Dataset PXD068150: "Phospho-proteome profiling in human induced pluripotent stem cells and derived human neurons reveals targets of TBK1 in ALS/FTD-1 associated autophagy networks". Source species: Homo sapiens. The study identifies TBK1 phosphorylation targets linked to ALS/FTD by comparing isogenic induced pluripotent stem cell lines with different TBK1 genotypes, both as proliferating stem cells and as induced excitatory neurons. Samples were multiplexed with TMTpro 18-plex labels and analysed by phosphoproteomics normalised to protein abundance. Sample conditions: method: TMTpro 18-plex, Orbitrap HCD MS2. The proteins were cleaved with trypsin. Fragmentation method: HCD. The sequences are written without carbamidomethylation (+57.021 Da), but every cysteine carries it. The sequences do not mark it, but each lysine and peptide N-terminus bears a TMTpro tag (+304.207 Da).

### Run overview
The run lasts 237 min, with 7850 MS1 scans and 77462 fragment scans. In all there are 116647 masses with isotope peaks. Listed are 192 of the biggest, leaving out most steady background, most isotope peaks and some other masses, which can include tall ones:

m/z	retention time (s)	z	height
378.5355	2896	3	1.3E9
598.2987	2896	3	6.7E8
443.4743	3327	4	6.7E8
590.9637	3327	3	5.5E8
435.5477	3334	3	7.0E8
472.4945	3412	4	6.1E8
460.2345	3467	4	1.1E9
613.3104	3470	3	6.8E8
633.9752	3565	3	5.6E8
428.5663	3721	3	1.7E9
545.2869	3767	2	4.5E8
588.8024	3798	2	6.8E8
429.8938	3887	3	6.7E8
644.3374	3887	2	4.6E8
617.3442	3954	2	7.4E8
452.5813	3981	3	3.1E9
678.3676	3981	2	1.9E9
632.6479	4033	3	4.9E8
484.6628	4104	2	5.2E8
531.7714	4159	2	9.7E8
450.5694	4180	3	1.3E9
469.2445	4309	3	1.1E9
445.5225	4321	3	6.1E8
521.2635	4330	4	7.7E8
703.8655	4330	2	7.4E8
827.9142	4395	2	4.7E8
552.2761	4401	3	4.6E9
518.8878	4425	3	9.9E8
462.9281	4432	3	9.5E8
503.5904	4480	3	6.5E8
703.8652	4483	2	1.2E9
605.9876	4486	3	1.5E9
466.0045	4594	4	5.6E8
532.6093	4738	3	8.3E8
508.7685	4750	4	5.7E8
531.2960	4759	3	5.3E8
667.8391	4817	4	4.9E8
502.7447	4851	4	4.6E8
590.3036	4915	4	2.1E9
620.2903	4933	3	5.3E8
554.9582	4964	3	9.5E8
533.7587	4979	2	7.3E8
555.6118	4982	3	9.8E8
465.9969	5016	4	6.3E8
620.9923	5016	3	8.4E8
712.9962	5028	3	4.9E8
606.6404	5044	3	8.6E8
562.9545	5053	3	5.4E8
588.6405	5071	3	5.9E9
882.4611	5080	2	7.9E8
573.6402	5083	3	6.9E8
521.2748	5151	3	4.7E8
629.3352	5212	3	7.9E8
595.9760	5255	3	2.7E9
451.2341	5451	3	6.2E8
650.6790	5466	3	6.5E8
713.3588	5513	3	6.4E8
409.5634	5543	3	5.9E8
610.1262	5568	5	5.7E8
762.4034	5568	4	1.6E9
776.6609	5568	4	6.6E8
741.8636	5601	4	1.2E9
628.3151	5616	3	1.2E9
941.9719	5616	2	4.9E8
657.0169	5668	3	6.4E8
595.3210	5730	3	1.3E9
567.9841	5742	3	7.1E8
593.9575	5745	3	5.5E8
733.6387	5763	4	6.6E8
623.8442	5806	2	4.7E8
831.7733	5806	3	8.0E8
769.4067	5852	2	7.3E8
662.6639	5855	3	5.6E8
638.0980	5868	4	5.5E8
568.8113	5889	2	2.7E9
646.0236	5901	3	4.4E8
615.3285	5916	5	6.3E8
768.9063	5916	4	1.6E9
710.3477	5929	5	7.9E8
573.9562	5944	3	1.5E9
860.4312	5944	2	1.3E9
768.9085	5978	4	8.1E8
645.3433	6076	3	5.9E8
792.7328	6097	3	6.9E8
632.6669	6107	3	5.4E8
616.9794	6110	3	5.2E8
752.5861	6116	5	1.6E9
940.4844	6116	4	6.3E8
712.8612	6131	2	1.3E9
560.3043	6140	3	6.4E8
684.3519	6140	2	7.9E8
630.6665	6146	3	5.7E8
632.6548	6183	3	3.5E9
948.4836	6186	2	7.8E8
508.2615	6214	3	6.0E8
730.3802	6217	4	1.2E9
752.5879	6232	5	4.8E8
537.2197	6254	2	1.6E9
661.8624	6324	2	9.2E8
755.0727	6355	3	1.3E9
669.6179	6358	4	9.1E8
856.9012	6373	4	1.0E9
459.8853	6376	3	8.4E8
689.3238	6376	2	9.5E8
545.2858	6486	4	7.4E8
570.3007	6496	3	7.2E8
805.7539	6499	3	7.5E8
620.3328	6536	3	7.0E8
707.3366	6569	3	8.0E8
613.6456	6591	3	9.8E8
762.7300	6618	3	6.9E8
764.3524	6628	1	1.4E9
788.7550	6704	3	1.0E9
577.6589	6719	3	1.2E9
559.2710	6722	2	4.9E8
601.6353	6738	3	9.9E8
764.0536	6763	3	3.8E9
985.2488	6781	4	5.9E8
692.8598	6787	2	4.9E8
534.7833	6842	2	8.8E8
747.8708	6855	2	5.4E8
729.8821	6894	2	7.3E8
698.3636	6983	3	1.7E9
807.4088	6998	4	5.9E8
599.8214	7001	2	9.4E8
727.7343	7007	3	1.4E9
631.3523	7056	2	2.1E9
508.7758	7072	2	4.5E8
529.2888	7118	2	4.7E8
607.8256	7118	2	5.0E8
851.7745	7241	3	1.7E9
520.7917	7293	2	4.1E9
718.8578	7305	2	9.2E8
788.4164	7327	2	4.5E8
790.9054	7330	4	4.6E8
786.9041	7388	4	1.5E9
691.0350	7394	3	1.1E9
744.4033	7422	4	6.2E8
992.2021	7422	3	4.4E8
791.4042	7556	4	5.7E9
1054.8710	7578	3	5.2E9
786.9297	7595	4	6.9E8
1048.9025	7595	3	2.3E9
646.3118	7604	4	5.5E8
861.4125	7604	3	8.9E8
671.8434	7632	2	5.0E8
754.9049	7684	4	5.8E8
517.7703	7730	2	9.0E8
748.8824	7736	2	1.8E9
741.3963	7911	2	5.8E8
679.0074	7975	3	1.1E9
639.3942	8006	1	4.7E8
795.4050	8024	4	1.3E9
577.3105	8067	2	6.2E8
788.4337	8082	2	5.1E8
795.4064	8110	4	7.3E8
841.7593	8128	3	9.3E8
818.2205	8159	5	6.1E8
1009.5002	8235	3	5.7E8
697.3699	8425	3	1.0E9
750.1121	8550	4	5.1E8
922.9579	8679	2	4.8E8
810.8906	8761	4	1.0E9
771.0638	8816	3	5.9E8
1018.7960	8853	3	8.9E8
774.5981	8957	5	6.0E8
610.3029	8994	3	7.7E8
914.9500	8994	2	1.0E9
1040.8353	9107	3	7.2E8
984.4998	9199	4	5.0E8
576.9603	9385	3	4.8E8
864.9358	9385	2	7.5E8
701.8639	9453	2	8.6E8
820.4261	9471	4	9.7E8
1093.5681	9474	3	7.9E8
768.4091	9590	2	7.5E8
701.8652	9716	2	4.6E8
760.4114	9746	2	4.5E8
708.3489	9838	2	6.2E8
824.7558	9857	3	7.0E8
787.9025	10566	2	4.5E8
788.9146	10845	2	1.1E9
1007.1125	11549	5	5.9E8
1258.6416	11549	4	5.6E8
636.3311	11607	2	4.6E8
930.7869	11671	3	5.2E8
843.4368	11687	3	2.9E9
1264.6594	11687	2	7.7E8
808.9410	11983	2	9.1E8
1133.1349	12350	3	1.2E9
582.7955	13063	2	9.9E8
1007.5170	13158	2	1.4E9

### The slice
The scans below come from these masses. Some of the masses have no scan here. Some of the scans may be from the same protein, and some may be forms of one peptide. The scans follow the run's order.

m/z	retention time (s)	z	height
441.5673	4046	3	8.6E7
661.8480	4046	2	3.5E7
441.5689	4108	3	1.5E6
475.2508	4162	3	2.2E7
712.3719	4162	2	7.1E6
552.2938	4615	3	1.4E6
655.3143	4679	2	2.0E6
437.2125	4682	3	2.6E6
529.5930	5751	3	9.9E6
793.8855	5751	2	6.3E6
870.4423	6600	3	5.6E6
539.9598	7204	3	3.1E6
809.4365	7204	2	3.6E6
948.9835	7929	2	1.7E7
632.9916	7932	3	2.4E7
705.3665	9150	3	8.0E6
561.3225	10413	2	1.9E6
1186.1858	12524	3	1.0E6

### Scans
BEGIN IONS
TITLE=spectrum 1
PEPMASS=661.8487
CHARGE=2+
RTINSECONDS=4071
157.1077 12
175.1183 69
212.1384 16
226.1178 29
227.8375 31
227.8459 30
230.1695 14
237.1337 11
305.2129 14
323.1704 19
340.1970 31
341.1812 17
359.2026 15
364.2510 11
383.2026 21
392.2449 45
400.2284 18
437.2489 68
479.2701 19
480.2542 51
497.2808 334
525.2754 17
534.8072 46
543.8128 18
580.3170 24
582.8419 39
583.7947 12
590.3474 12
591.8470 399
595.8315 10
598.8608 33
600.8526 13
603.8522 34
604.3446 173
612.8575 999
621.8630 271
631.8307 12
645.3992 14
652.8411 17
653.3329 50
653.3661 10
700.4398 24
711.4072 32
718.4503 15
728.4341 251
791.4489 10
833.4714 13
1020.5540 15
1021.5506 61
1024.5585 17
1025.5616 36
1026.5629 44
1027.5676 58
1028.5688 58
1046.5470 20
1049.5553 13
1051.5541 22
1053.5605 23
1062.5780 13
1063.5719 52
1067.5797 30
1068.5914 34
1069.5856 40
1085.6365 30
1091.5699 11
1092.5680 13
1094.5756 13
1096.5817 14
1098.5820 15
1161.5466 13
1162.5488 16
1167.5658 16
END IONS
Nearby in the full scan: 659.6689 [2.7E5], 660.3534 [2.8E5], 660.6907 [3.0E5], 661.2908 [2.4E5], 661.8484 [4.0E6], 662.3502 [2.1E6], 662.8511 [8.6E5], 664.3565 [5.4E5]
Sequence: SPRT(+79.97)PPQR (confidence 99%)
From: UBX domain-containing protein 2B (UBXN2B, Q14CS0)
Matched peaks:
157.1077: y1-H2O
175.1183: y1
226.1178: PQ internal
305.2129: tag ion
323.1704: PPQ internal
364.2510: a1
383.2026: y3-NH3
392.2449: b1
400.2284: y3
479.2701: y4-H2O
480.2542: y4-NH3
497.2808: y4
580.3170: y5-H3PO4
612.8575: parent-H3PO4^2+
645.3992: b3
652.8411: parent-H2O^2+
653.3329: parent-NH3^2+
728.4341: b4-H3PO4
833.4714: y7-H3PO4

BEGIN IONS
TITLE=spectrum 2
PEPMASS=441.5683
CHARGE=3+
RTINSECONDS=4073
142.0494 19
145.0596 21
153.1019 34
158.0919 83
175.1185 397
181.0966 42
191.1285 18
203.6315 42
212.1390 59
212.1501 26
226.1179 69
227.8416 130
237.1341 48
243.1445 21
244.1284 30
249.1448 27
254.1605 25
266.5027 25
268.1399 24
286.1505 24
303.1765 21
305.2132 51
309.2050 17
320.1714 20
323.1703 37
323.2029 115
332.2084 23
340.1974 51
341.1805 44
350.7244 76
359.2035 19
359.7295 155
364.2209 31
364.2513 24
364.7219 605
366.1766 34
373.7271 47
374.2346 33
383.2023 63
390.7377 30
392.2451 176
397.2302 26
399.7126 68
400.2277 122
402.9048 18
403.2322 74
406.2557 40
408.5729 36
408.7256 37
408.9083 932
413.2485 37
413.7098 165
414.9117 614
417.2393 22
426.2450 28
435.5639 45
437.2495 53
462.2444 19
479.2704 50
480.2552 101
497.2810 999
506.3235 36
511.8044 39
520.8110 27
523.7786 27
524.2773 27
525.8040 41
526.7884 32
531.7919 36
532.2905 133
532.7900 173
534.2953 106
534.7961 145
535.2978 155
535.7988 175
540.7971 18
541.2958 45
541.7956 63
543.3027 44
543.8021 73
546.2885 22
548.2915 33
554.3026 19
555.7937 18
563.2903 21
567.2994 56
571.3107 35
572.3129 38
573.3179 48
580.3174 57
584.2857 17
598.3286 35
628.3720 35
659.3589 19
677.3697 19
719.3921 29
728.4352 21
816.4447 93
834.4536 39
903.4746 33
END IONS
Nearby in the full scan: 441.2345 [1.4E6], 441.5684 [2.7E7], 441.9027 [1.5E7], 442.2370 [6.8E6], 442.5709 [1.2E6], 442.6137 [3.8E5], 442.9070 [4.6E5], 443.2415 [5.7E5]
Same neutral mass as scan 1, at another charge and at about the same time. The peaks in common include that scan's b1, y1, y3 and y4.
Sequence: SPRT(+79.97)PPQR (confidence 98%)
From: UBX domain-containing protein 2B (UBXN2B, Q14CS0)
Matched peaks:
158.0919: y1-NH3
175.1185: y1
226.1179: PQ internal
249.1448: y4^2+
254.1605: PR internal
286.1505: y2-NH3
303.1765: y2
305.2132: tag ion
323.1703: PPQ internal
323.2029: b3^2+
364.2513: a1
364.7219: b4-H3PO4^2+
383.2023: y3-NH3
392.2451: b1
400.2277: y3
408.9083: parent-H3PO4^3+
413.2485: b5-H3PO4^2+
413.7098: b4^2+
417.2393: y7-H3PO4^2+
435.5639: parent-H2O^3+
479.2704: y4-H2O
480.2552: y4-NH3
497.2810: y4
525.8040: b7-H3PO4^2+
580.3174: y5-H3PO4
628.3720: b3-NH3
728.4352: b4-H3PO4

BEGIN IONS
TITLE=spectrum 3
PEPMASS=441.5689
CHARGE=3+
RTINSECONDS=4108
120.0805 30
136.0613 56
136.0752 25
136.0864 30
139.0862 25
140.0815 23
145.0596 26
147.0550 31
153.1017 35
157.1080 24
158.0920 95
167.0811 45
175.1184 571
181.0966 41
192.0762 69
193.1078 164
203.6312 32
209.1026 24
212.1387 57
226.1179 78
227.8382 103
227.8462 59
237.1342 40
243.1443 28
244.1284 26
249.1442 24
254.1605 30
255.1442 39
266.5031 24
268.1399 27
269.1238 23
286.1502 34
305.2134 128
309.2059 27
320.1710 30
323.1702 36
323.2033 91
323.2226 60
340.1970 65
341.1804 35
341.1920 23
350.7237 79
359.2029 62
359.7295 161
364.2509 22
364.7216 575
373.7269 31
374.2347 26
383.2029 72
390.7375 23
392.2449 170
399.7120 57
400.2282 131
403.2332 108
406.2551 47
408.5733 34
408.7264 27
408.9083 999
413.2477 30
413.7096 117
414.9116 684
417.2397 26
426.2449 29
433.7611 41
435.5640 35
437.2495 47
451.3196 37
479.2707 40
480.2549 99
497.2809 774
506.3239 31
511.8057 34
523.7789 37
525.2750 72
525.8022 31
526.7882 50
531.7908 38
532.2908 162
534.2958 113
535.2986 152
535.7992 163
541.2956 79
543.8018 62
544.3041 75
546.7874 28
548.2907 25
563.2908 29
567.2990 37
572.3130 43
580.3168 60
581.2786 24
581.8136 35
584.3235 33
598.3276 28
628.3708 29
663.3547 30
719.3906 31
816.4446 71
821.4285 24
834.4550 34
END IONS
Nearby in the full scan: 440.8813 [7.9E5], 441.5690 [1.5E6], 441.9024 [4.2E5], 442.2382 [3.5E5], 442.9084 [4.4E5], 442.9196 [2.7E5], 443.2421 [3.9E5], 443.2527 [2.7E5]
The same precursor as scan 2. The peaks in common include scan 2's b1, b3^2+, b4^2+, y1, y3, y4 and y4^2+.
Sequence: SPRT(+79.97)PPQR (confidence 95%)
From: UBX domain-containing protein 2B (UBXN2B, Q14CS0)
Matched peaks:
157.1080: y1-H2O
158.0920: y1-NH3
175.1184: y1
226.1179: PQ internal
249.1442: y4^2+
254.1605: PR internal
286.1502: y2-NH3
305.2134: tag ion
323.1702: PPQ internal
323.2033: b3^2+
364.2509: a1
364.7216: b4-H3PO4^2+
383.2029: y3-NH3
392.2449: b1
400.2282: y3
408.9083: parent-H3PO4^3+
413.2477: b5-H3PO4^2+
413.7096: b4^2+
417.2397: y7-H3PO4^2+
435.5640: parent-H2O^3+
479.2707: y4-H2O
480.2549: y4-NH3
497.2809: y4
525.8022: b7-H3PO4^2+
580.3168: y5-H3PO4
628.3708: b3-NH3

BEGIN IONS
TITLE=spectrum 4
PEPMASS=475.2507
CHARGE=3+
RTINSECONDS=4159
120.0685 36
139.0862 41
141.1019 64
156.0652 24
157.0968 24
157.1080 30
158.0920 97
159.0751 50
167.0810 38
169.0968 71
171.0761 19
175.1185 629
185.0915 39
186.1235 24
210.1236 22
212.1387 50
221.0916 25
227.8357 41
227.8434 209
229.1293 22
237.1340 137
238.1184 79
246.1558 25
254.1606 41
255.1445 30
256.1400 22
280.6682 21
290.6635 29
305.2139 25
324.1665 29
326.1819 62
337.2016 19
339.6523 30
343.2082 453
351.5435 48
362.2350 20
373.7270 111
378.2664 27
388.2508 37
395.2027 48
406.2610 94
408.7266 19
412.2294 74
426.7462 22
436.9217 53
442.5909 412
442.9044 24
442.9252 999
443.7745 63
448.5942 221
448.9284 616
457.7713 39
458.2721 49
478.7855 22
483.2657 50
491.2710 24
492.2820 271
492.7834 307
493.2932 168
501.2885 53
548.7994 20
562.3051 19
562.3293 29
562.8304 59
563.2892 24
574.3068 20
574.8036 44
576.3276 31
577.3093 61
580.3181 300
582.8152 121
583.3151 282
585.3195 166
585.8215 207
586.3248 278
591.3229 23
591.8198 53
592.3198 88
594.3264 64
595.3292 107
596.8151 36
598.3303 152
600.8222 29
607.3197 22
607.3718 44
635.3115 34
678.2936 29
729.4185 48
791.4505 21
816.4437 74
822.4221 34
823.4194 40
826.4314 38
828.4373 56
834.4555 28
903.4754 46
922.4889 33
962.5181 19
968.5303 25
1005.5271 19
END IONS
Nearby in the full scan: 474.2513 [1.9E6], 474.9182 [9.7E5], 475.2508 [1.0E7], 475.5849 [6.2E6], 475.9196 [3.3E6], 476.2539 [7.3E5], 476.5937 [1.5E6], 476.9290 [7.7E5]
Sequence: TSPRPAS(+79.97)PAR (confidence 99%)
From: Histone-lysine N-methyltransferase SETD1A (SETD1A, O15047)
Matched peaks:
157.1080: y1-H2O
158.0920: y1-NH3
175.1185: y1
229.1293: y2-NH3
246.1558: y2
290.6635: y6-H3PO4^2+
305.2139: tag ion
326.1819: y3-NH3
339.6523: y6^2+
343.2082: y3
373.7270: b4^2+
378.2664: a1
406.2610: b1
412.2294: y4-H3PO4
442.5909: parent-H3PO4^3+
457.7713: b6^2+
483.2657: y5-H3PO4
492.2820: b7-H3PO4^2+
492.7834: b7-H3PO4^2+ M+1
493.2932: b2
576.3276: b9-H3PO4^2+
580.3181: y6-H3PO4
678.2936: y6
729.4185: b4-NH3

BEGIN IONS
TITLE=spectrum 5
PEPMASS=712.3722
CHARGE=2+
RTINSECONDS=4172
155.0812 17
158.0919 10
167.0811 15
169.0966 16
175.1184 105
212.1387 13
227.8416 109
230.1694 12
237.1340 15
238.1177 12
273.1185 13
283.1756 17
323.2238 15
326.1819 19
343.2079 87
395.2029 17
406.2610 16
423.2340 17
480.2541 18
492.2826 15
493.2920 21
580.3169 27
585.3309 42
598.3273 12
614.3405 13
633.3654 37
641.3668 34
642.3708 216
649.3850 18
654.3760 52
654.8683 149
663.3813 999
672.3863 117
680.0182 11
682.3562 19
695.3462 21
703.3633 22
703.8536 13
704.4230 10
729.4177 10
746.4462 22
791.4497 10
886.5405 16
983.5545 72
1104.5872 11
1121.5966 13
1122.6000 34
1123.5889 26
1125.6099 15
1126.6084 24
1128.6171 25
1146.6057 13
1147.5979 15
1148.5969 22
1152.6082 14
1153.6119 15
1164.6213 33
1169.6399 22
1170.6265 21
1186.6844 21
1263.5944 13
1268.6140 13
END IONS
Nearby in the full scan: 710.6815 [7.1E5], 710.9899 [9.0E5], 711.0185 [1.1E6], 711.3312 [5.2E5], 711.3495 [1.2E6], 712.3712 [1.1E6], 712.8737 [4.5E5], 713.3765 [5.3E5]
Same neutral mass as scan 4, at another charge and at about the same time. The peaks in common include scan 4's b1, b2, y1 and y3.
Sequence: TSPRPAS(+79.97)PAR (confidence 99%)
From: Histone-lysine N-methyltransferase SETD1A (SETD1A, O15047)
Matched peaks:
158.0919: y1-NH3
169.0966: PA internal
175.1184: y1
326.1819: y3-NH3
343.2079: y3
406.2610: b1
492.2826: b7-H3PO4^2+
493.2920: b2
580.3169: y6-H3PO4
663.3813: parent-H3PO4^2+
703.3633: parent-H2O^2+
703.8536: parent-NH3^2+
729.4177: b4-NH3
746.4462: b4
983.5545: b7-H3PO4

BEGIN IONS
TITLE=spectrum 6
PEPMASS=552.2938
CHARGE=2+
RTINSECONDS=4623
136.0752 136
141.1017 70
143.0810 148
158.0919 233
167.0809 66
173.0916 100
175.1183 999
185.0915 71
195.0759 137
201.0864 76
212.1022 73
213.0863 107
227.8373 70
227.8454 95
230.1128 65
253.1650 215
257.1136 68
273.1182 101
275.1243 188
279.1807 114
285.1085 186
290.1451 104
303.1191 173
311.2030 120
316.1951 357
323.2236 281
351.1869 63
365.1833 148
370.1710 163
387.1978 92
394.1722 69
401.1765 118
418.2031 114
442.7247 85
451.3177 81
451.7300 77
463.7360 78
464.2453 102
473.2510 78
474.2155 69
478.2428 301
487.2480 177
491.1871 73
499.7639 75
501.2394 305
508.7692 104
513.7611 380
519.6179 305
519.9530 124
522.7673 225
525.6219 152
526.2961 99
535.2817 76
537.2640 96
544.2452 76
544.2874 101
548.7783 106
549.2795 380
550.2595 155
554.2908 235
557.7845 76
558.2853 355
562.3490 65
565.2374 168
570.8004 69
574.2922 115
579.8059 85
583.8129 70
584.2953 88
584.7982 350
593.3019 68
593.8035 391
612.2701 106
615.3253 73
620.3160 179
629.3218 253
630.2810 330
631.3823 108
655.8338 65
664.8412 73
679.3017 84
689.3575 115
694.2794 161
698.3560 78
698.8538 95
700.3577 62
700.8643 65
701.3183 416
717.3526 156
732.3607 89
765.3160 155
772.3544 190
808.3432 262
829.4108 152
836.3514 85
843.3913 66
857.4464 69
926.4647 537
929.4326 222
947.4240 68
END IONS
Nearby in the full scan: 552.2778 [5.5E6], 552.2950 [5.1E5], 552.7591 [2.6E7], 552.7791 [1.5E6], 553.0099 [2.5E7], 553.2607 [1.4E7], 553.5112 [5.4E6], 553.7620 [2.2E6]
Sequence: no reliable match

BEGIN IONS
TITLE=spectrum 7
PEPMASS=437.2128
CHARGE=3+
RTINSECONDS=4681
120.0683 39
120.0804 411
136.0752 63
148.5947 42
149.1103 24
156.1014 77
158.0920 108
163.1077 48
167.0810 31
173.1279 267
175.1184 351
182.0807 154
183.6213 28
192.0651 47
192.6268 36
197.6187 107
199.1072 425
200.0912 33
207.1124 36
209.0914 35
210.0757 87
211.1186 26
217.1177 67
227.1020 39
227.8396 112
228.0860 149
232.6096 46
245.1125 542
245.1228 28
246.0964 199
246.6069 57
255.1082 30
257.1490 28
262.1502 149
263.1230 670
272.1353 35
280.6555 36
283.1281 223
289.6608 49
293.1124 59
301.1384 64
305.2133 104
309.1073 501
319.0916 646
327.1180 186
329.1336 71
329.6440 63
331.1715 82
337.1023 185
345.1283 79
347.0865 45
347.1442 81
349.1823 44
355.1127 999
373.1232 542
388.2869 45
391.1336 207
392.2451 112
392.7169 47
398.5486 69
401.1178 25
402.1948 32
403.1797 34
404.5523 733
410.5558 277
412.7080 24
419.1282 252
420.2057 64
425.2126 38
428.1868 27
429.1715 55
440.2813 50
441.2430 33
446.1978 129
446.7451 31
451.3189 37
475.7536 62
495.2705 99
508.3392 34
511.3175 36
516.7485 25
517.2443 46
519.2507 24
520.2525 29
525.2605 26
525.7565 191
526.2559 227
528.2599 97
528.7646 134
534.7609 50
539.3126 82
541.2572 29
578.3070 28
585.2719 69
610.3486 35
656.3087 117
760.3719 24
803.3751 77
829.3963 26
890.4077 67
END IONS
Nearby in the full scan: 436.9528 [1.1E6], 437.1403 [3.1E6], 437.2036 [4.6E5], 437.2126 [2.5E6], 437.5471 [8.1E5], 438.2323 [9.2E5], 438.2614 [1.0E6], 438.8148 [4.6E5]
Sequence: SFARDS(+79.97)SR (confidence 99%)
From: GRB2-associated-binding protein 1 (GAB1, Q13480)
Matched peaks:
120.0804: imm(F)
158.0920: y1-NH3
175.1184: y1
245.1228: y2-NH3
262.1502: y2
305.2133: tag ion
331.1715: y3-H3PO4
392.2451: b1
404.5523: parent-H3PO4^3+
441.2430: b5^2+
446.1978: y4-H3PO4
475.7536: b6-H3PO4^2+
511.3175: a2
539.3126: b2
610.3486: b3

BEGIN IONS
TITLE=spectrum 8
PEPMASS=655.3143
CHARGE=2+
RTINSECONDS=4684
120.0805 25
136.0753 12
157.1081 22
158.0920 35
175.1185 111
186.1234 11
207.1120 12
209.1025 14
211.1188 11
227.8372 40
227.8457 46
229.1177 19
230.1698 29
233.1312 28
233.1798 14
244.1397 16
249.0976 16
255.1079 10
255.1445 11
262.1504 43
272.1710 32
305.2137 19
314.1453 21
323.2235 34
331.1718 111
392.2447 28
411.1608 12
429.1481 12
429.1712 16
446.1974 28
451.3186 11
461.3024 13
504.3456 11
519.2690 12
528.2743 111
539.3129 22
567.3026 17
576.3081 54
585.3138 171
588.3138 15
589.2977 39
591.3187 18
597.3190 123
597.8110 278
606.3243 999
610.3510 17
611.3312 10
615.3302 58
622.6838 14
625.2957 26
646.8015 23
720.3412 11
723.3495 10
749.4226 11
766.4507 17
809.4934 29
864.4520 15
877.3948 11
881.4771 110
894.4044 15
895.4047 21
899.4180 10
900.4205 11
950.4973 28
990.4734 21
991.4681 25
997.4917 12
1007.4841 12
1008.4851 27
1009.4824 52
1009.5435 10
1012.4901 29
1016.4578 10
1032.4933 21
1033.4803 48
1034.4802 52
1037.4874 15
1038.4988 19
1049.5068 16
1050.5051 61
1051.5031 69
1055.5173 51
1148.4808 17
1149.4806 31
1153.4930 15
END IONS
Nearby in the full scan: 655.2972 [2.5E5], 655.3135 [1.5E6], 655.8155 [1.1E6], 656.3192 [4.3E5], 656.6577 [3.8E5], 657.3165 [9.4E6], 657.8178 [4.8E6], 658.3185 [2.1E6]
The same neutral mass as scan 7, at another charge and at about the same time. Recurring here: scan 7's b1, b2, b3, y1 and y2.
Sequence: SFARDS(+79.97)SR (confidence 85%); SFARDSS(+79.97)R (confidence 15%)
These differ only in where the modification sits.
From: GRB2-associated-binding protein 1 (GAB1, Q13480)
Matched peaks under the best match:
120.0805: imm(F)
157.1081: y1-H2O
158.0920: y1-NH3
175.1185: y1
244.1397: y2-H2O
262.1504: y2
305.2137: tag ion
331.1718: y3-H3PO4
392.2447: b1
429.1481: y3
446.1974: y4-H3PO4
519.2690: b7-H3PO4^2+
539.3129: b2
606.3243: parent-H3PO4^2+
610.3510: b3
646.8015: parent-NH3^2+
749.4226: b4-NH3
766.4507: b4
864.4520: b5-NH3
881.4771: b5
950.4973: b6-H3PO4

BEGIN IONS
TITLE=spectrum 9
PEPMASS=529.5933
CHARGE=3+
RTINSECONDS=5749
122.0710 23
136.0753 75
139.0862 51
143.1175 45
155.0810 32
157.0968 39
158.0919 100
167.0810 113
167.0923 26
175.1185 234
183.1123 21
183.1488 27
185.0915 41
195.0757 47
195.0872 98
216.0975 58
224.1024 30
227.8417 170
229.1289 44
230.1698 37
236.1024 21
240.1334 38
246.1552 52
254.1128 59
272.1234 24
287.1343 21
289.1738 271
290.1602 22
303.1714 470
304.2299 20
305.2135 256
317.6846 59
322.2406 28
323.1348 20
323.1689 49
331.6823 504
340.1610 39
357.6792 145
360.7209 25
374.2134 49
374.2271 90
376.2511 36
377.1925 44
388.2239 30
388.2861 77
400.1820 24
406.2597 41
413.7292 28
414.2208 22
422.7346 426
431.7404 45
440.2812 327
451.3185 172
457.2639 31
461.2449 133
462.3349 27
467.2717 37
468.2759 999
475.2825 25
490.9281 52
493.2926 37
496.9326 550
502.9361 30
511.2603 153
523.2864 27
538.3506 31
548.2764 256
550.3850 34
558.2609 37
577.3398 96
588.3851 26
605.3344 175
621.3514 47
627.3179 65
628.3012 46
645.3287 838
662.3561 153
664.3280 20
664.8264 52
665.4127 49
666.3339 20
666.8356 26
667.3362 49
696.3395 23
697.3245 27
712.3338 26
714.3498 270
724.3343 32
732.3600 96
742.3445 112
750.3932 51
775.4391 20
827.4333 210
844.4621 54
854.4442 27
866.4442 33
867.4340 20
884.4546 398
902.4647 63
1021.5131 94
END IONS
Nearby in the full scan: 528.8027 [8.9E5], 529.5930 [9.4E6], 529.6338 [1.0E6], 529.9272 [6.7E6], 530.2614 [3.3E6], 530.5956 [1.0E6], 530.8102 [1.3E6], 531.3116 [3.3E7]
Sequence: YHGLS(+79.97)PSSQAR (confidence 99%)
From: ATP-dependent DNA helicase Q4 (RECQL4, O94761)
Matched peaks:
136.0753: imm(Y)
157.0968: PS-CO internal
158.0919: y1-NH3
167.0810: PS-H2O internal
167.0923: HG-CO internal
175.1185: y1
185.0915: PS internal
195.0872: HG internal
216.0975: SQ internal
229.1289: y2-NH3
246.1552: y2
254.1128: PSS-H2O internal
272.1234: PSS internal
287.1343: SQA internal
303.1714: b2^2+
305.2135: tag ion
323.1689: y6^2+
331.6823: b3^2+
357.6792: y7-H3PO4^2+
374.2134: y3
388.2239: b4^2+
400.1820: PSSQ internal
414.2208: y8-H3PO4^2+
422.7346: b5-H3PO4^2+
440.2812: a1
461.2449: y4
468.2759: b1
496.9326: parent-H3PO4^3+
511.2603: y10-H3PO4^2+
548.2764: y5
577.3398: a2
605.3344: b2
627.3179: y6-H2O
628.3012: y6-NH3
645.3287: y6
662.3561: b3
714.3498: y7-H3PO4
775.4391: b4
827.4333: y8-H3PO4
844.4621: b5-H3PO4
884.4546: y9-H3PO4
1021.5131: y10-H3PO4

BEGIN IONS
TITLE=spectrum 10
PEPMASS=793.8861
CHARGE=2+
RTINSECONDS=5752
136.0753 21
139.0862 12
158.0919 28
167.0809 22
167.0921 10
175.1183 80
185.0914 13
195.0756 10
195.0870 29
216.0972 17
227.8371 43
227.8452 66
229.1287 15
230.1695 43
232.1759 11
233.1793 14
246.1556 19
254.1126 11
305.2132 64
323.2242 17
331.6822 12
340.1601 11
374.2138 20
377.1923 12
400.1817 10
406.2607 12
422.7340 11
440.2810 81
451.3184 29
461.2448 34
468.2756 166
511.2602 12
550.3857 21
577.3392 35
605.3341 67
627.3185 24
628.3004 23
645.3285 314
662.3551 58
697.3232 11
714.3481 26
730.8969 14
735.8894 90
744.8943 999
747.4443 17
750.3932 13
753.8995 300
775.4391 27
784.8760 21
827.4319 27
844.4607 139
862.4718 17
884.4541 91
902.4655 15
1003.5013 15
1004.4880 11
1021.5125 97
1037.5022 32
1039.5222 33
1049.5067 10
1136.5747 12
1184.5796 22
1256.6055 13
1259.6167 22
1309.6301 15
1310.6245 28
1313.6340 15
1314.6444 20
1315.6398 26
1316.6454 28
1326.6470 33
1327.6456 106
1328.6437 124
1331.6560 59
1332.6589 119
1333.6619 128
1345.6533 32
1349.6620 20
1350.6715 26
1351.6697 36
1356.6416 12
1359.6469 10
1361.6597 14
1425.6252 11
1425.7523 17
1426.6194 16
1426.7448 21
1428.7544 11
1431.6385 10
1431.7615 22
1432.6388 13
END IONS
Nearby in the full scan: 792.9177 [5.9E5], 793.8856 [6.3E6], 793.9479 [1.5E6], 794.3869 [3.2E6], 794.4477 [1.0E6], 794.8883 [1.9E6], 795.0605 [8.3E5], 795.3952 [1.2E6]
Same neutral mass as scan 9, in a different charge state and at about the same time. Shared peaks include scan 9's b2, b3, b4, y1, y2, y3, y4 and y6.
Sequence: YHGLS(+79.97)PSSQAR (confidence 99%)
From: ATP-dependent DNA helicase Q4 (RECQL4, O94761)
Matched peaks:
136.0753: imm(Y)
158.0919: y1-NH3
167.0809: PS-H2O internal
167.0921: HG-CO internal
175.1183: y1
185.0914: PS internal
195.0870: HG internal
216.0972: SQ internal
229.1287: y2-NH3
246.1556: y2
305.2132: tag ion
374.2138: y3
400.1817: PSSQ internal
422.7340: b5-H3PO4^2+
440.2810: a1
461.2448: y4
468.2756: b1
511.2602: y10-H3PO4^2+
577.3392: a2
605.3341: b2
627.3185: y6-H2O
628.3004: y6-NH3
645.3285: y6
662.3551: b3
714.3481: y7-H3PO4
744.8943: parent-H3PO4^2+
747.4443: a4
775.4391: b4
784.8760: parent-H2O^2+
827.4319: y8-H3PO4
844.4607: b5-H3PO4
884.4541: y9-H3PO4
1021.5125: y10-H3PO4

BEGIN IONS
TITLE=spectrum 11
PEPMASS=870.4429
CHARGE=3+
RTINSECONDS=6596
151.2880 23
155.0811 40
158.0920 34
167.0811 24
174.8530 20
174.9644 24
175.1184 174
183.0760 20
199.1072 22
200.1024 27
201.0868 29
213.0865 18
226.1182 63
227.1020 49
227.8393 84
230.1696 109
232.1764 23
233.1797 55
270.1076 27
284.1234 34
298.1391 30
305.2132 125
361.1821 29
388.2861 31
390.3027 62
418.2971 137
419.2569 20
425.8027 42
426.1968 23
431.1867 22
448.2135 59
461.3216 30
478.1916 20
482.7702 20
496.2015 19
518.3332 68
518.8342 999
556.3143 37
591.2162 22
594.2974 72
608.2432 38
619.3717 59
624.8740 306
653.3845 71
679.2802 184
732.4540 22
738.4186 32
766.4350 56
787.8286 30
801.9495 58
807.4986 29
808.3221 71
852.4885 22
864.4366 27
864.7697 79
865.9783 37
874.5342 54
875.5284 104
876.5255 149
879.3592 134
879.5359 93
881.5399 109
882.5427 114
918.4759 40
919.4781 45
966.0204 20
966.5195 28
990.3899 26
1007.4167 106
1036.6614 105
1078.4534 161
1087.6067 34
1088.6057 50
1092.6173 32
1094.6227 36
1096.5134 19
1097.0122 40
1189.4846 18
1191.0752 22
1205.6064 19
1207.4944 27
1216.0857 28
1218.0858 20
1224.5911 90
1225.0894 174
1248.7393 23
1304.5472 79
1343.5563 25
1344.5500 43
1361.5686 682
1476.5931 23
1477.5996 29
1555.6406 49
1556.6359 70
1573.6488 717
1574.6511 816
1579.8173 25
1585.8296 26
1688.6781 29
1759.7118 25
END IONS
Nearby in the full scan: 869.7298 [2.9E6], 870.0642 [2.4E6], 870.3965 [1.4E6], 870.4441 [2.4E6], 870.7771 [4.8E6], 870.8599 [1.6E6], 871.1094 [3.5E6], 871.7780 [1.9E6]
Sequence: IKADPDGPEAQAEACSGER (confidence 99%)
From: H/ACA ribonucleoprotein complex subunit 2 (NHP2, Q9NX24)
Matched peaks:
155.0811: GP internal
158.0920: y1-NH3
175.1184: y1
183.0760: EA-H2O internal
199.1072: PE-CO internal
200.1024: AQ internal
201.0868: EA internal
213.0865: DP internal
227.1020: PE internal
270.1076: PDG internal
284.1234: ADP internal
298.1391: PEA internal
305.2132: tag ion
361.1821: y3
390.3027: a1
418.2971: b1
425.8027: b2^2+
426.1968: PEAQ internal
431.1867: y4-NH3
448.2135: y4
461.3216: b3^2+
496.2015: PDGPE internal
518.8342: b4^2+
591.2162: y5-NH3
608.2432: y5
619.3717: KAD internal
624.8740: b6^2+
653.3845: b7^2+
679.2802: y6
766.4350: b9^2+
801.9495: b10^2+
808.3221: y7
864.4366: parent-H2O^3+
864.7697: parent-NH3^3+
865.9783: b11^2+
879.3592: y8
966.0204: b13^2+
966.5195: b13^2+ M+1
990.3899: y9-NH3
1007.4167: y9
1036.6614: b4
1078.4534: y10
1096.5134: y18^2+
1097.0122: y18^2+ M+1
1189.4846: y11-H2O
1207.4944: y11
1248.7393: b6
1304.5472: y12
1343.5563: y13-H2O
1344.5500: y13-NH3
1361.5686: y13
1476.5931: y14
1477.5996: y14 M+1
1555.6406: y15-H2O
1556.6359: y15-NH3
1573.6488: y15
1574.6511: y15 M+1
1688.6781: y16
1759.7118: y17

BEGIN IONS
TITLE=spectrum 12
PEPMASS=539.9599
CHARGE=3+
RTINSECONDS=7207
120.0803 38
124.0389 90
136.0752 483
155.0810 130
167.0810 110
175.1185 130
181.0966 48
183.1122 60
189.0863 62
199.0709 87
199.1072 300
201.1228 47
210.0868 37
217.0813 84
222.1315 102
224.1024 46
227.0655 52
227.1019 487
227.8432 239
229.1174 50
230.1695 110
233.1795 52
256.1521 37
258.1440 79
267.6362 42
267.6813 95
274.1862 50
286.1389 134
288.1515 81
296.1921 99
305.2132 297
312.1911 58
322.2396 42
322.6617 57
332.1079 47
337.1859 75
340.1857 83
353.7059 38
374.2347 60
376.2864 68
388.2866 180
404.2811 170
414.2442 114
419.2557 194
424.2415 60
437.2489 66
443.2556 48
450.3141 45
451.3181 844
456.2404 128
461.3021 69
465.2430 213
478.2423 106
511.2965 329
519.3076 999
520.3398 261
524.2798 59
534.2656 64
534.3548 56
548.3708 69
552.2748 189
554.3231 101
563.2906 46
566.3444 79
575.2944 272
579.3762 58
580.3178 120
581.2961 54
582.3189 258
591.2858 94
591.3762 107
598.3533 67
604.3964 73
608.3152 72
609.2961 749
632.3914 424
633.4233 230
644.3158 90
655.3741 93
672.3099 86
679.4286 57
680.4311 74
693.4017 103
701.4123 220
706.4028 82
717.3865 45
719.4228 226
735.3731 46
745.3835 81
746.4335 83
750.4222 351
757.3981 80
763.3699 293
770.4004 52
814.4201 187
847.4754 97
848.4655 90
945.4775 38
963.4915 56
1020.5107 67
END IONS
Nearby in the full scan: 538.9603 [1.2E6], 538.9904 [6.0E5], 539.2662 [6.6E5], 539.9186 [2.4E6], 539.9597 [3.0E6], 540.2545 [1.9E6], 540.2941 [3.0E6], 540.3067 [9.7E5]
Sequence: VDISEDGM(+15.99)K (confidence 99%)
From: Replication factor C subunit 5 (RFC5, P40937)
Matched peaks:
305.2132: tag ion
332.1079: SED internal
376.2864: a1
404.2811: b1
451.3181: y1
519.3076: b2
534.3548: y2-CH4SO
591.3762: y3-CH4SO
598.3533: y2
604.3964: a3
632.3914: b3
655.3741: y3
701.4123: b4-H2O
706.4028: y4-CH4SO
719.4228: b4
770.4004: y4
848.4655: b5
945.4775: b6-H2O
963.4915: b6
1020.5107: b7

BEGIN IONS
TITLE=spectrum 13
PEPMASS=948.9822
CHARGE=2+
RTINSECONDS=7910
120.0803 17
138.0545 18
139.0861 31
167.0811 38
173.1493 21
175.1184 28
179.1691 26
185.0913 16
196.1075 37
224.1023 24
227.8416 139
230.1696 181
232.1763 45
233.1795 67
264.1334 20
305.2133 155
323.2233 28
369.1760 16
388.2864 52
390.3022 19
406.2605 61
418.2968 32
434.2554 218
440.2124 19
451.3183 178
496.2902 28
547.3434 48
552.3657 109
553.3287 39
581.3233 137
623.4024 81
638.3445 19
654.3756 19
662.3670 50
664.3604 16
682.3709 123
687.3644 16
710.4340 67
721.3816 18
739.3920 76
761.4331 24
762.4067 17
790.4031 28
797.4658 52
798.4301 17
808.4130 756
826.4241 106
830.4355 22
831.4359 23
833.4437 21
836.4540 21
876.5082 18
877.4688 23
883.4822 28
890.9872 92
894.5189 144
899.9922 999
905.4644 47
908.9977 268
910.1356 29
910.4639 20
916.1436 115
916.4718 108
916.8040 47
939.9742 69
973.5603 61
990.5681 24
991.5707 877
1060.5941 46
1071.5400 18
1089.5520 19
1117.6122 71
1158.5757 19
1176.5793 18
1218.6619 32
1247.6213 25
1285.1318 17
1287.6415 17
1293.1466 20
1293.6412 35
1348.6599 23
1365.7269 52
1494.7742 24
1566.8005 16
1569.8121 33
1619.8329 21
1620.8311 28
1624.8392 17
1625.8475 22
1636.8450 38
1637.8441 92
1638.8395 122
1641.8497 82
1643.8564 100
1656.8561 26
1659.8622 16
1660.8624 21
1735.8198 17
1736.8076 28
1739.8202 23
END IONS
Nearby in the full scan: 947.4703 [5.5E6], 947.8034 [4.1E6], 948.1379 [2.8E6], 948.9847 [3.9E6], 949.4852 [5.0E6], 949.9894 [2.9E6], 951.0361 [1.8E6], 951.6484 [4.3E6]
Sequence: EFTGS(+79.97)PPSSATK (confidence 99%)
From: TBC1 domain family member 5 (TBC1D5, Q92609)
Matched peaks:
120.0803: imm(F)
167.0811: PS-H2O internal
185.0913: PS internal
305.2133: tag ion
369.1760: PPSS internal
406.2605: a1
434.2554: b1
440.2124: PPSSA internal
451.3183: y1
496.2902: y7^2+
552.3657: y2
553.3287: a2
581.3233: b2
623.4024: y3
654.3756: a3
664.3604: b3-H2O
682.3709: b3
710.4340: y4
721.3816: b4-H2O
739.3920: b4
797.4658: y5
808.4130: b5-H3PO4
876.5082: y6-H2O
894.5189: y6
899.9922: parent-H3PO4^2+
905.4644: b6-H3PO4
939.9742: parent-H2O^2+
973.5603: y7-H2O
991.5707: y7
1060.5941: y8-H3PO4
1089.5520: b8-H3PO4
1117.6122: y9-H3PO4
1158.5757: y8
1176.5793: b9-H3PO4
1218.6619: y10-H3PO4
1247.6213: b10-H3PO4
1348.6599: b11-H3PO4
1365.7269: y11-H3PO4

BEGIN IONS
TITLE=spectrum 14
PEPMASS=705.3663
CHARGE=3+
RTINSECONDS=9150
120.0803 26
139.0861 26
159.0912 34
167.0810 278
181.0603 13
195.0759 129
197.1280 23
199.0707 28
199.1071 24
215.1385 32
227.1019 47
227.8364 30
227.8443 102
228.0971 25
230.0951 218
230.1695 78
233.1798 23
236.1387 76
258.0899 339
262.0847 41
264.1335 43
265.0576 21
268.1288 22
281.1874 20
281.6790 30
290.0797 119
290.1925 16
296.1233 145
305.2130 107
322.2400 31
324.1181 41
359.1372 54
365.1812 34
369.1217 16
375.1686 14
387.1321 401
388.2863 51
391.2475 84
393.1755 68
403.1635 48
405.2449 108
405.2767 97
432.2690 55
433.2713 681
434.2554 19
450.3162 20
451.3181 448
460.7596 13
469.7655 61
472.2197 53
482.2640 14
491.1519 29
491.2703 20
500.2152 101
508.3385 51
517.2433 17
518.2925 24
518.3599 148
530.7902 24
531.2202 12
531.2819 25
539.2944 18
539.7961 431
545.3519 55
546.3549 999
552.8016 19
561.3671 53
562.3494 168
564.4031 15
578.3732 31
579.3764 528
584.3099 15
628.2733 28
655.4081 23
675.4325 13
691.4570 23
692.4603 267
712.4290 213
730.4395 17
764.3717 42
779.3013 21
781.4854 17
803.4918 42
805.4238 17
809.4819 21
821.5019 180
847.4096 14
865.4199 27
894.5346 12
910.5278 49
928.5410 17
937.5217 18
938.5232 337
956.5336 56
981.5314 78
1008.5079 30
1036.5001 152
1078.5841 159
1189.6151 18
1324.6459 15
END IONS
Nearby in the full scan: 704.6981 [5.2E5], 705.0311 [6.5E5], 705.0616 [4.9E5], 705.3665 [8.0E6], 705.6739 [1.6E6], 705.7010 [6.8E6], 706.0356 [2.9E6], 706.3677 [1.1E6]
Sequence: QLPS(+79.97)PEPCEIQK (confidence 99%)
From: Deubiquitinase MYSM1 (MYSM1, Q5VVJ2)
Matched peaks:
199.1071: PE-CO internal
227.1019: PE internal
230.0951: PC-CO internal
258.0899: PC internal
262.0847: CE-CO internal
265.0576: PS(+79.97) internal
281.6790: y2-NH3^2+
290.0797: CE internal
290.1925: y2^2+
305.2130: tag ion
369.1217: EPC-H2O internal
387.1321: EPC internal
403.1635: CEI internal
405.2767: a1
433.2713: b1
451.3181: y1
482.2640: y5-H2O^2+
491.1519: PS(+79.97)PE internal
491.2703: y5^2+
500.2152: PCEI internal
518.3599: a2
530.7902: y6-H2O^2+
531.2202: CEIQ internal
531.2819: y6-NH3^2+
539.7961: y6^2+
546.3549: b2
561.3671: y2-H2O
562.3494: y2-NH3
579.3764: y2
628.2733: PCEIQ internal
675.4325: y3-NH3
692.4603: y3
712.4290: b4-H3PO4
803.4918: y4-H2O
809.4819: b5-H3PO4
821.5019: y4
938.5232: b6-H3PO4
981.5314: y5
1008.5079: a6
1036.5001: b6
1078.5841: y6
1189.6151: y7-H2O
1324.6459: b9-H3PO4

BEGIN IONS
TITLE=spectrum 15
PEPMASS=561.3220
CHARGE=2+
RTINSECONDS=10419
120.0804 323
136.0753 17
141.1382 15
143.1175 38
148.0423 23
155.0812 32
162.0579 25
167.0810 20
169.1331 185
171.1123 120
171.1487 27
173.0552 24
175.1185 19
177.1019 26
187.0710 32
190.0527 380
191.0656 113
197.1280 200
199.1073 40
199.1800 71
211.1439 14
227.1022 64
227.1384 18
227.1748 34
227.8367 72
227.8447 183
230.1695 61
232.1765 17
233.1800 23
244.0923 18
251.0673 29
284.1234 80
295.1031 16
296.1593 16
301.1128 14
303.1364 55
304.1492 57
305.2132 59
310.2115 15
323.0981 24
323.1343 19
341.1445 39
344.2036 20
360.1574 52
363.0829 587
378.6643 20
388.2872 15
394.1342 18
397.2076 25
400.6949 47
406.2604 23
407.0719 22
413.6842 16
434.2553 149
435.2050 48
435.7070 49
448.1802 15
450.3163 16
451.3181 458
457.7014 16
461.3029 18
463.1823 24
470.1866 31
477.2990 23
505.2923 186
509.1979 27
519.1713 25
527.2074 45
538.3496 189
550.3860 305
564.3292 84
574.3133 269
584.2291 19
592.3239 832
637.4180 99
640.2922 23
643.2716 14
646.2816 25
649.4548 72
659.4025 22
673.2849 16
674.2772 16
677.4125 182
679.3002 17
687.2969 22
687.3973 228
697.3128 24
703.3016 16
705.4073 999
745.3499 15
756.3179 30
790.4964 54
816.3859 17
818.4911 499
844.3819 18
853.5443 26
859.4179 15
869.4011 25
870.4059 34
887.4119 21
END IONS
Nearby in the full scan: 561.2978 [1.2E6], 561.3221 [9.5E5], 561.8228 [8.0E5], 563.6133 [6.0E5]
Sequence: EASILLGD (confidence 99%)
From: Exosome complex component RRP41 (EXOSC4, Q9NPD3)
Matched peaks:
173.0552: y2-H2O
191.0656: y2
304.1492: y3
305.2132: tag ion
406.2604: a1
434.2553: b1
477.2990: a2
505.2923: b2
564.3292: a3
574.3133: b3-H2O
592.3239: b3
677.4125: a4
687.3973: b4-H2O
705.4073: b4
790.4964: a5
818.4911: b5

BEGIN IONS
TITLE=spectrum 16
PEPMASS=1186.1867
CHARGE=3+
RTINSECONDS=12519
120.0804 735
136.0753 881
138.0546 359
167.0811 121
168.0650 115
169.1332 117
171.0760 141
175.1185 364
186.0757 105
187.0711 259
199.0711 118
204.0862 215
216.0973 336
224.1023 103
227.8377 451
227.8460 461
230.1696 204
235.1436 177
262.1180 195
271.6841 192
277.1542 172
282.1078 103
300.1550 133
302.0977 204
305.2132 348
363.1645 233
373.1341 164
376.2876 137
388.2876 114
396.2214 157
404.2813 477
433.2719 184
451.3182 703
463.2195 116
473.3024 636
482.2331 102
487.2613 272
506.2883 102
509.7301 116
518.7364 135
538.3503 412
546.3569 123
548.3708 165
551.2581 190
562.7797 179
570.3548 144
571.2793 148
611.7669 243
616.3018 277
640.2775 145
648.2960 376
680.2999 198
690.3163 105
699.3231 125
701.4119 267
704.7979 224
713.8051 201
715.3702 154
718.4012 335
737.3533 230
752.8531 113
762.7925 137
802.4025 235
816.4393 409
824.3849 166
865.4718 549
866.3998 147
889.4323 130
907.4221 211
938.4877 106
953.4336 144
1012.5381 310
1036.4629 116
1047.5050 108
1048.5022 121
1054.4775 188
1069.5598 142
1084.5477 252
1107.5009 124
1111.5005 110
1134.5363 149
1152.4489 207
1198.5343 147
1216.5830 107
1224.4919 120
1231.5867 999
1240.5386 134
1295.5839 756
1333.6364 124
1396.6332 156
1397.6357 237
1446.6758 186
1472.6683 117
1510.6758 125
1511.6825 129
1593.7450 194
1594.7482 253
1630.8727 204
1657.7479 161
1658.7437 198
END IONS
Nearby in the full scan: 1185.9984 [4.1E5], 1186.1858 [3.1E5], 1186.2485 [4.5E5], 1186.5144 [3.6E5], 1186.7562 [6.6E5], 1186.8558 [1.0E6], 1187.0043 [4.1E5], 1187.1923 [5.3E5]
Sequence: VS(+79.97)PS(+79.97)STEADGELYVFNTPSGTSSVETQM(+15.99)R (confidence 60%); VS(+79.97)PSS(+79.97)TEADGELYVFNTPSGTSSVETQM(+15.99)R (confidence 30%); VS(+79.97)PSST(+79.97)EADGELYVFNTPSGTSSVETQM(+15.99)R (confidence 5%)
These differ only in where the modification sits.
From: GRB2-associated-binding protein 1 (GAB1, Q13480)
Matched peaks under the best match:
120.0804: imm(F)
136.0753: imm(Y)
175.1185: y1
300.1550: GEL internal
302.0977: DGE internal
305.2132: tag ion
363.1645: FNT internal
373.1341: EADG internal
376.2876: a1
404.2813: b1
463.2195: GELY internal
473.3024: b2-H3PO4
487.2613: y4-CH4SO
518.7364: y9-H2O^2+
551.2581: y4
570.3548: b3-H3PO4
571.2793: b2
616.3018: y5-CH4SO
648.2960: y12^2+
680.2999: y5
715.3702: y6-CH4SO
737.3533: b4-H3PO4
802.4025: y7-CH4SO
824.3849: b5-H3PO4
866.3998: y7
889.4323: y8-CH4SO
953.4336: y8
1036.4629: y9-H2O
1047.5050: y10-CH4SO
1048.5022: y10-CH4SO M+1
1054.4775: y9
1111.5005: y10
1134.5363: y11-CH4SO
1152.4489: b7
1198.5343: y11
1231.5867: y12-CH4SO
1240.5386: b9-H3PO4
1295.5839: y12
1396.6332: y13
1397.6357: y13 M+1
1446.6758: y14-CH4SO
1510.6758: y14
1511.6825: y14 M+1
1593.7450: y15-CH4SO
1594.7482: y15-CH4SO M+1
1657.7479: y15
1658.7437: y15 M+1

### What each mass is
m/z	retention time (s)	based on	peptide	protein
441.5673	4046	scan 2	SPRT(+79.97)PPQR	UBXN2B
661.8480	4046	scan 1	SPRT(+79.97)PPQR	UBXN2B
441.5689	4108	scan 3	SPRT(+79.97)PPQR	UBXN2B
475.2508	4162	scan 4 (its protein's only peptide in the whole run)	TSPRPAS(+79.97)PAR	SETD1A (rests on one peptide)
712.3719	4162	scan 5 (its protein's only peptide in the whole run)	TSPRPAS(+79.97)PAR	SETD1A (rests on one peptide)
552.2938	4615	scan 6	not assigned	-
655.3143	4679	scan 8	SFARDS(+79.97)SR (site uncertain)	GAB1
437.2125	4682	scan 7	SFARDS(+79.97)SR	GAB1
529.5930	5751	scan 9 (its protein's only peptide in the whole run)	YHGLS(+79.97)PSSQAR	RECQL4 (rests on one peptide)
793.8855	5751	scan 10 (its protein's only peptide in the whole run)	YHGLS(+79.97)PSSQAR	RECQL4 (rests on one peptide)
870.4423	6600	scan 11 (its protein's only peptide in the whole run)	IKADPDGPEAQAEACSGER	NHP2 (rests on one peptide)
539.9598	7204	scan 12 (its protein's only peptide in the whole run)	VDISEDGM(+15.99)K	RFC5 (rests on one peptide)
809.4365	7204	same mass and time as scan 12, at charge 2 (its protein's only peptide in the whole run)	VDISEDGM(+15.99)K	RFC5 (rests on one peptide)
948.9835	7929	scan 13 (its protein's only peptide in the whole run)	EFTGS(+79.97)PPSSATK	TBC1D5 (rests on one peptide)
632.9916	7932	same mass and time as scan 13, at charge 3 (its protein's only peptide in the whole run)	EFTGS(+79.97)PPSSATK	TBC1D5 (rests on one peptide)
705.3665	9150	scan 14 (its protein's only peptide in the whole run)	QLPS(+79.97)PEPCEIQK	MYSM1 (rests on one peptide)
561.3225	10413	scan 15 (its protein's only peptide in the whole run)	EASILLGD	EXOSC4 (rests on one peptide)
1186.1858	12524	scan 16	VS(+79.97)PS(+79.97)STEADGELYVFNTPSGTSSVETQM(+15.99)R (site uncertain)	GAB1

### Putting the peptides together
- Scans 7, 8 and 16: 2 peptides of GRB2-associated-binding protein 1 (GAB1, Q13480). These scans cover residues 273-301 and 556-563 of its 694 residues.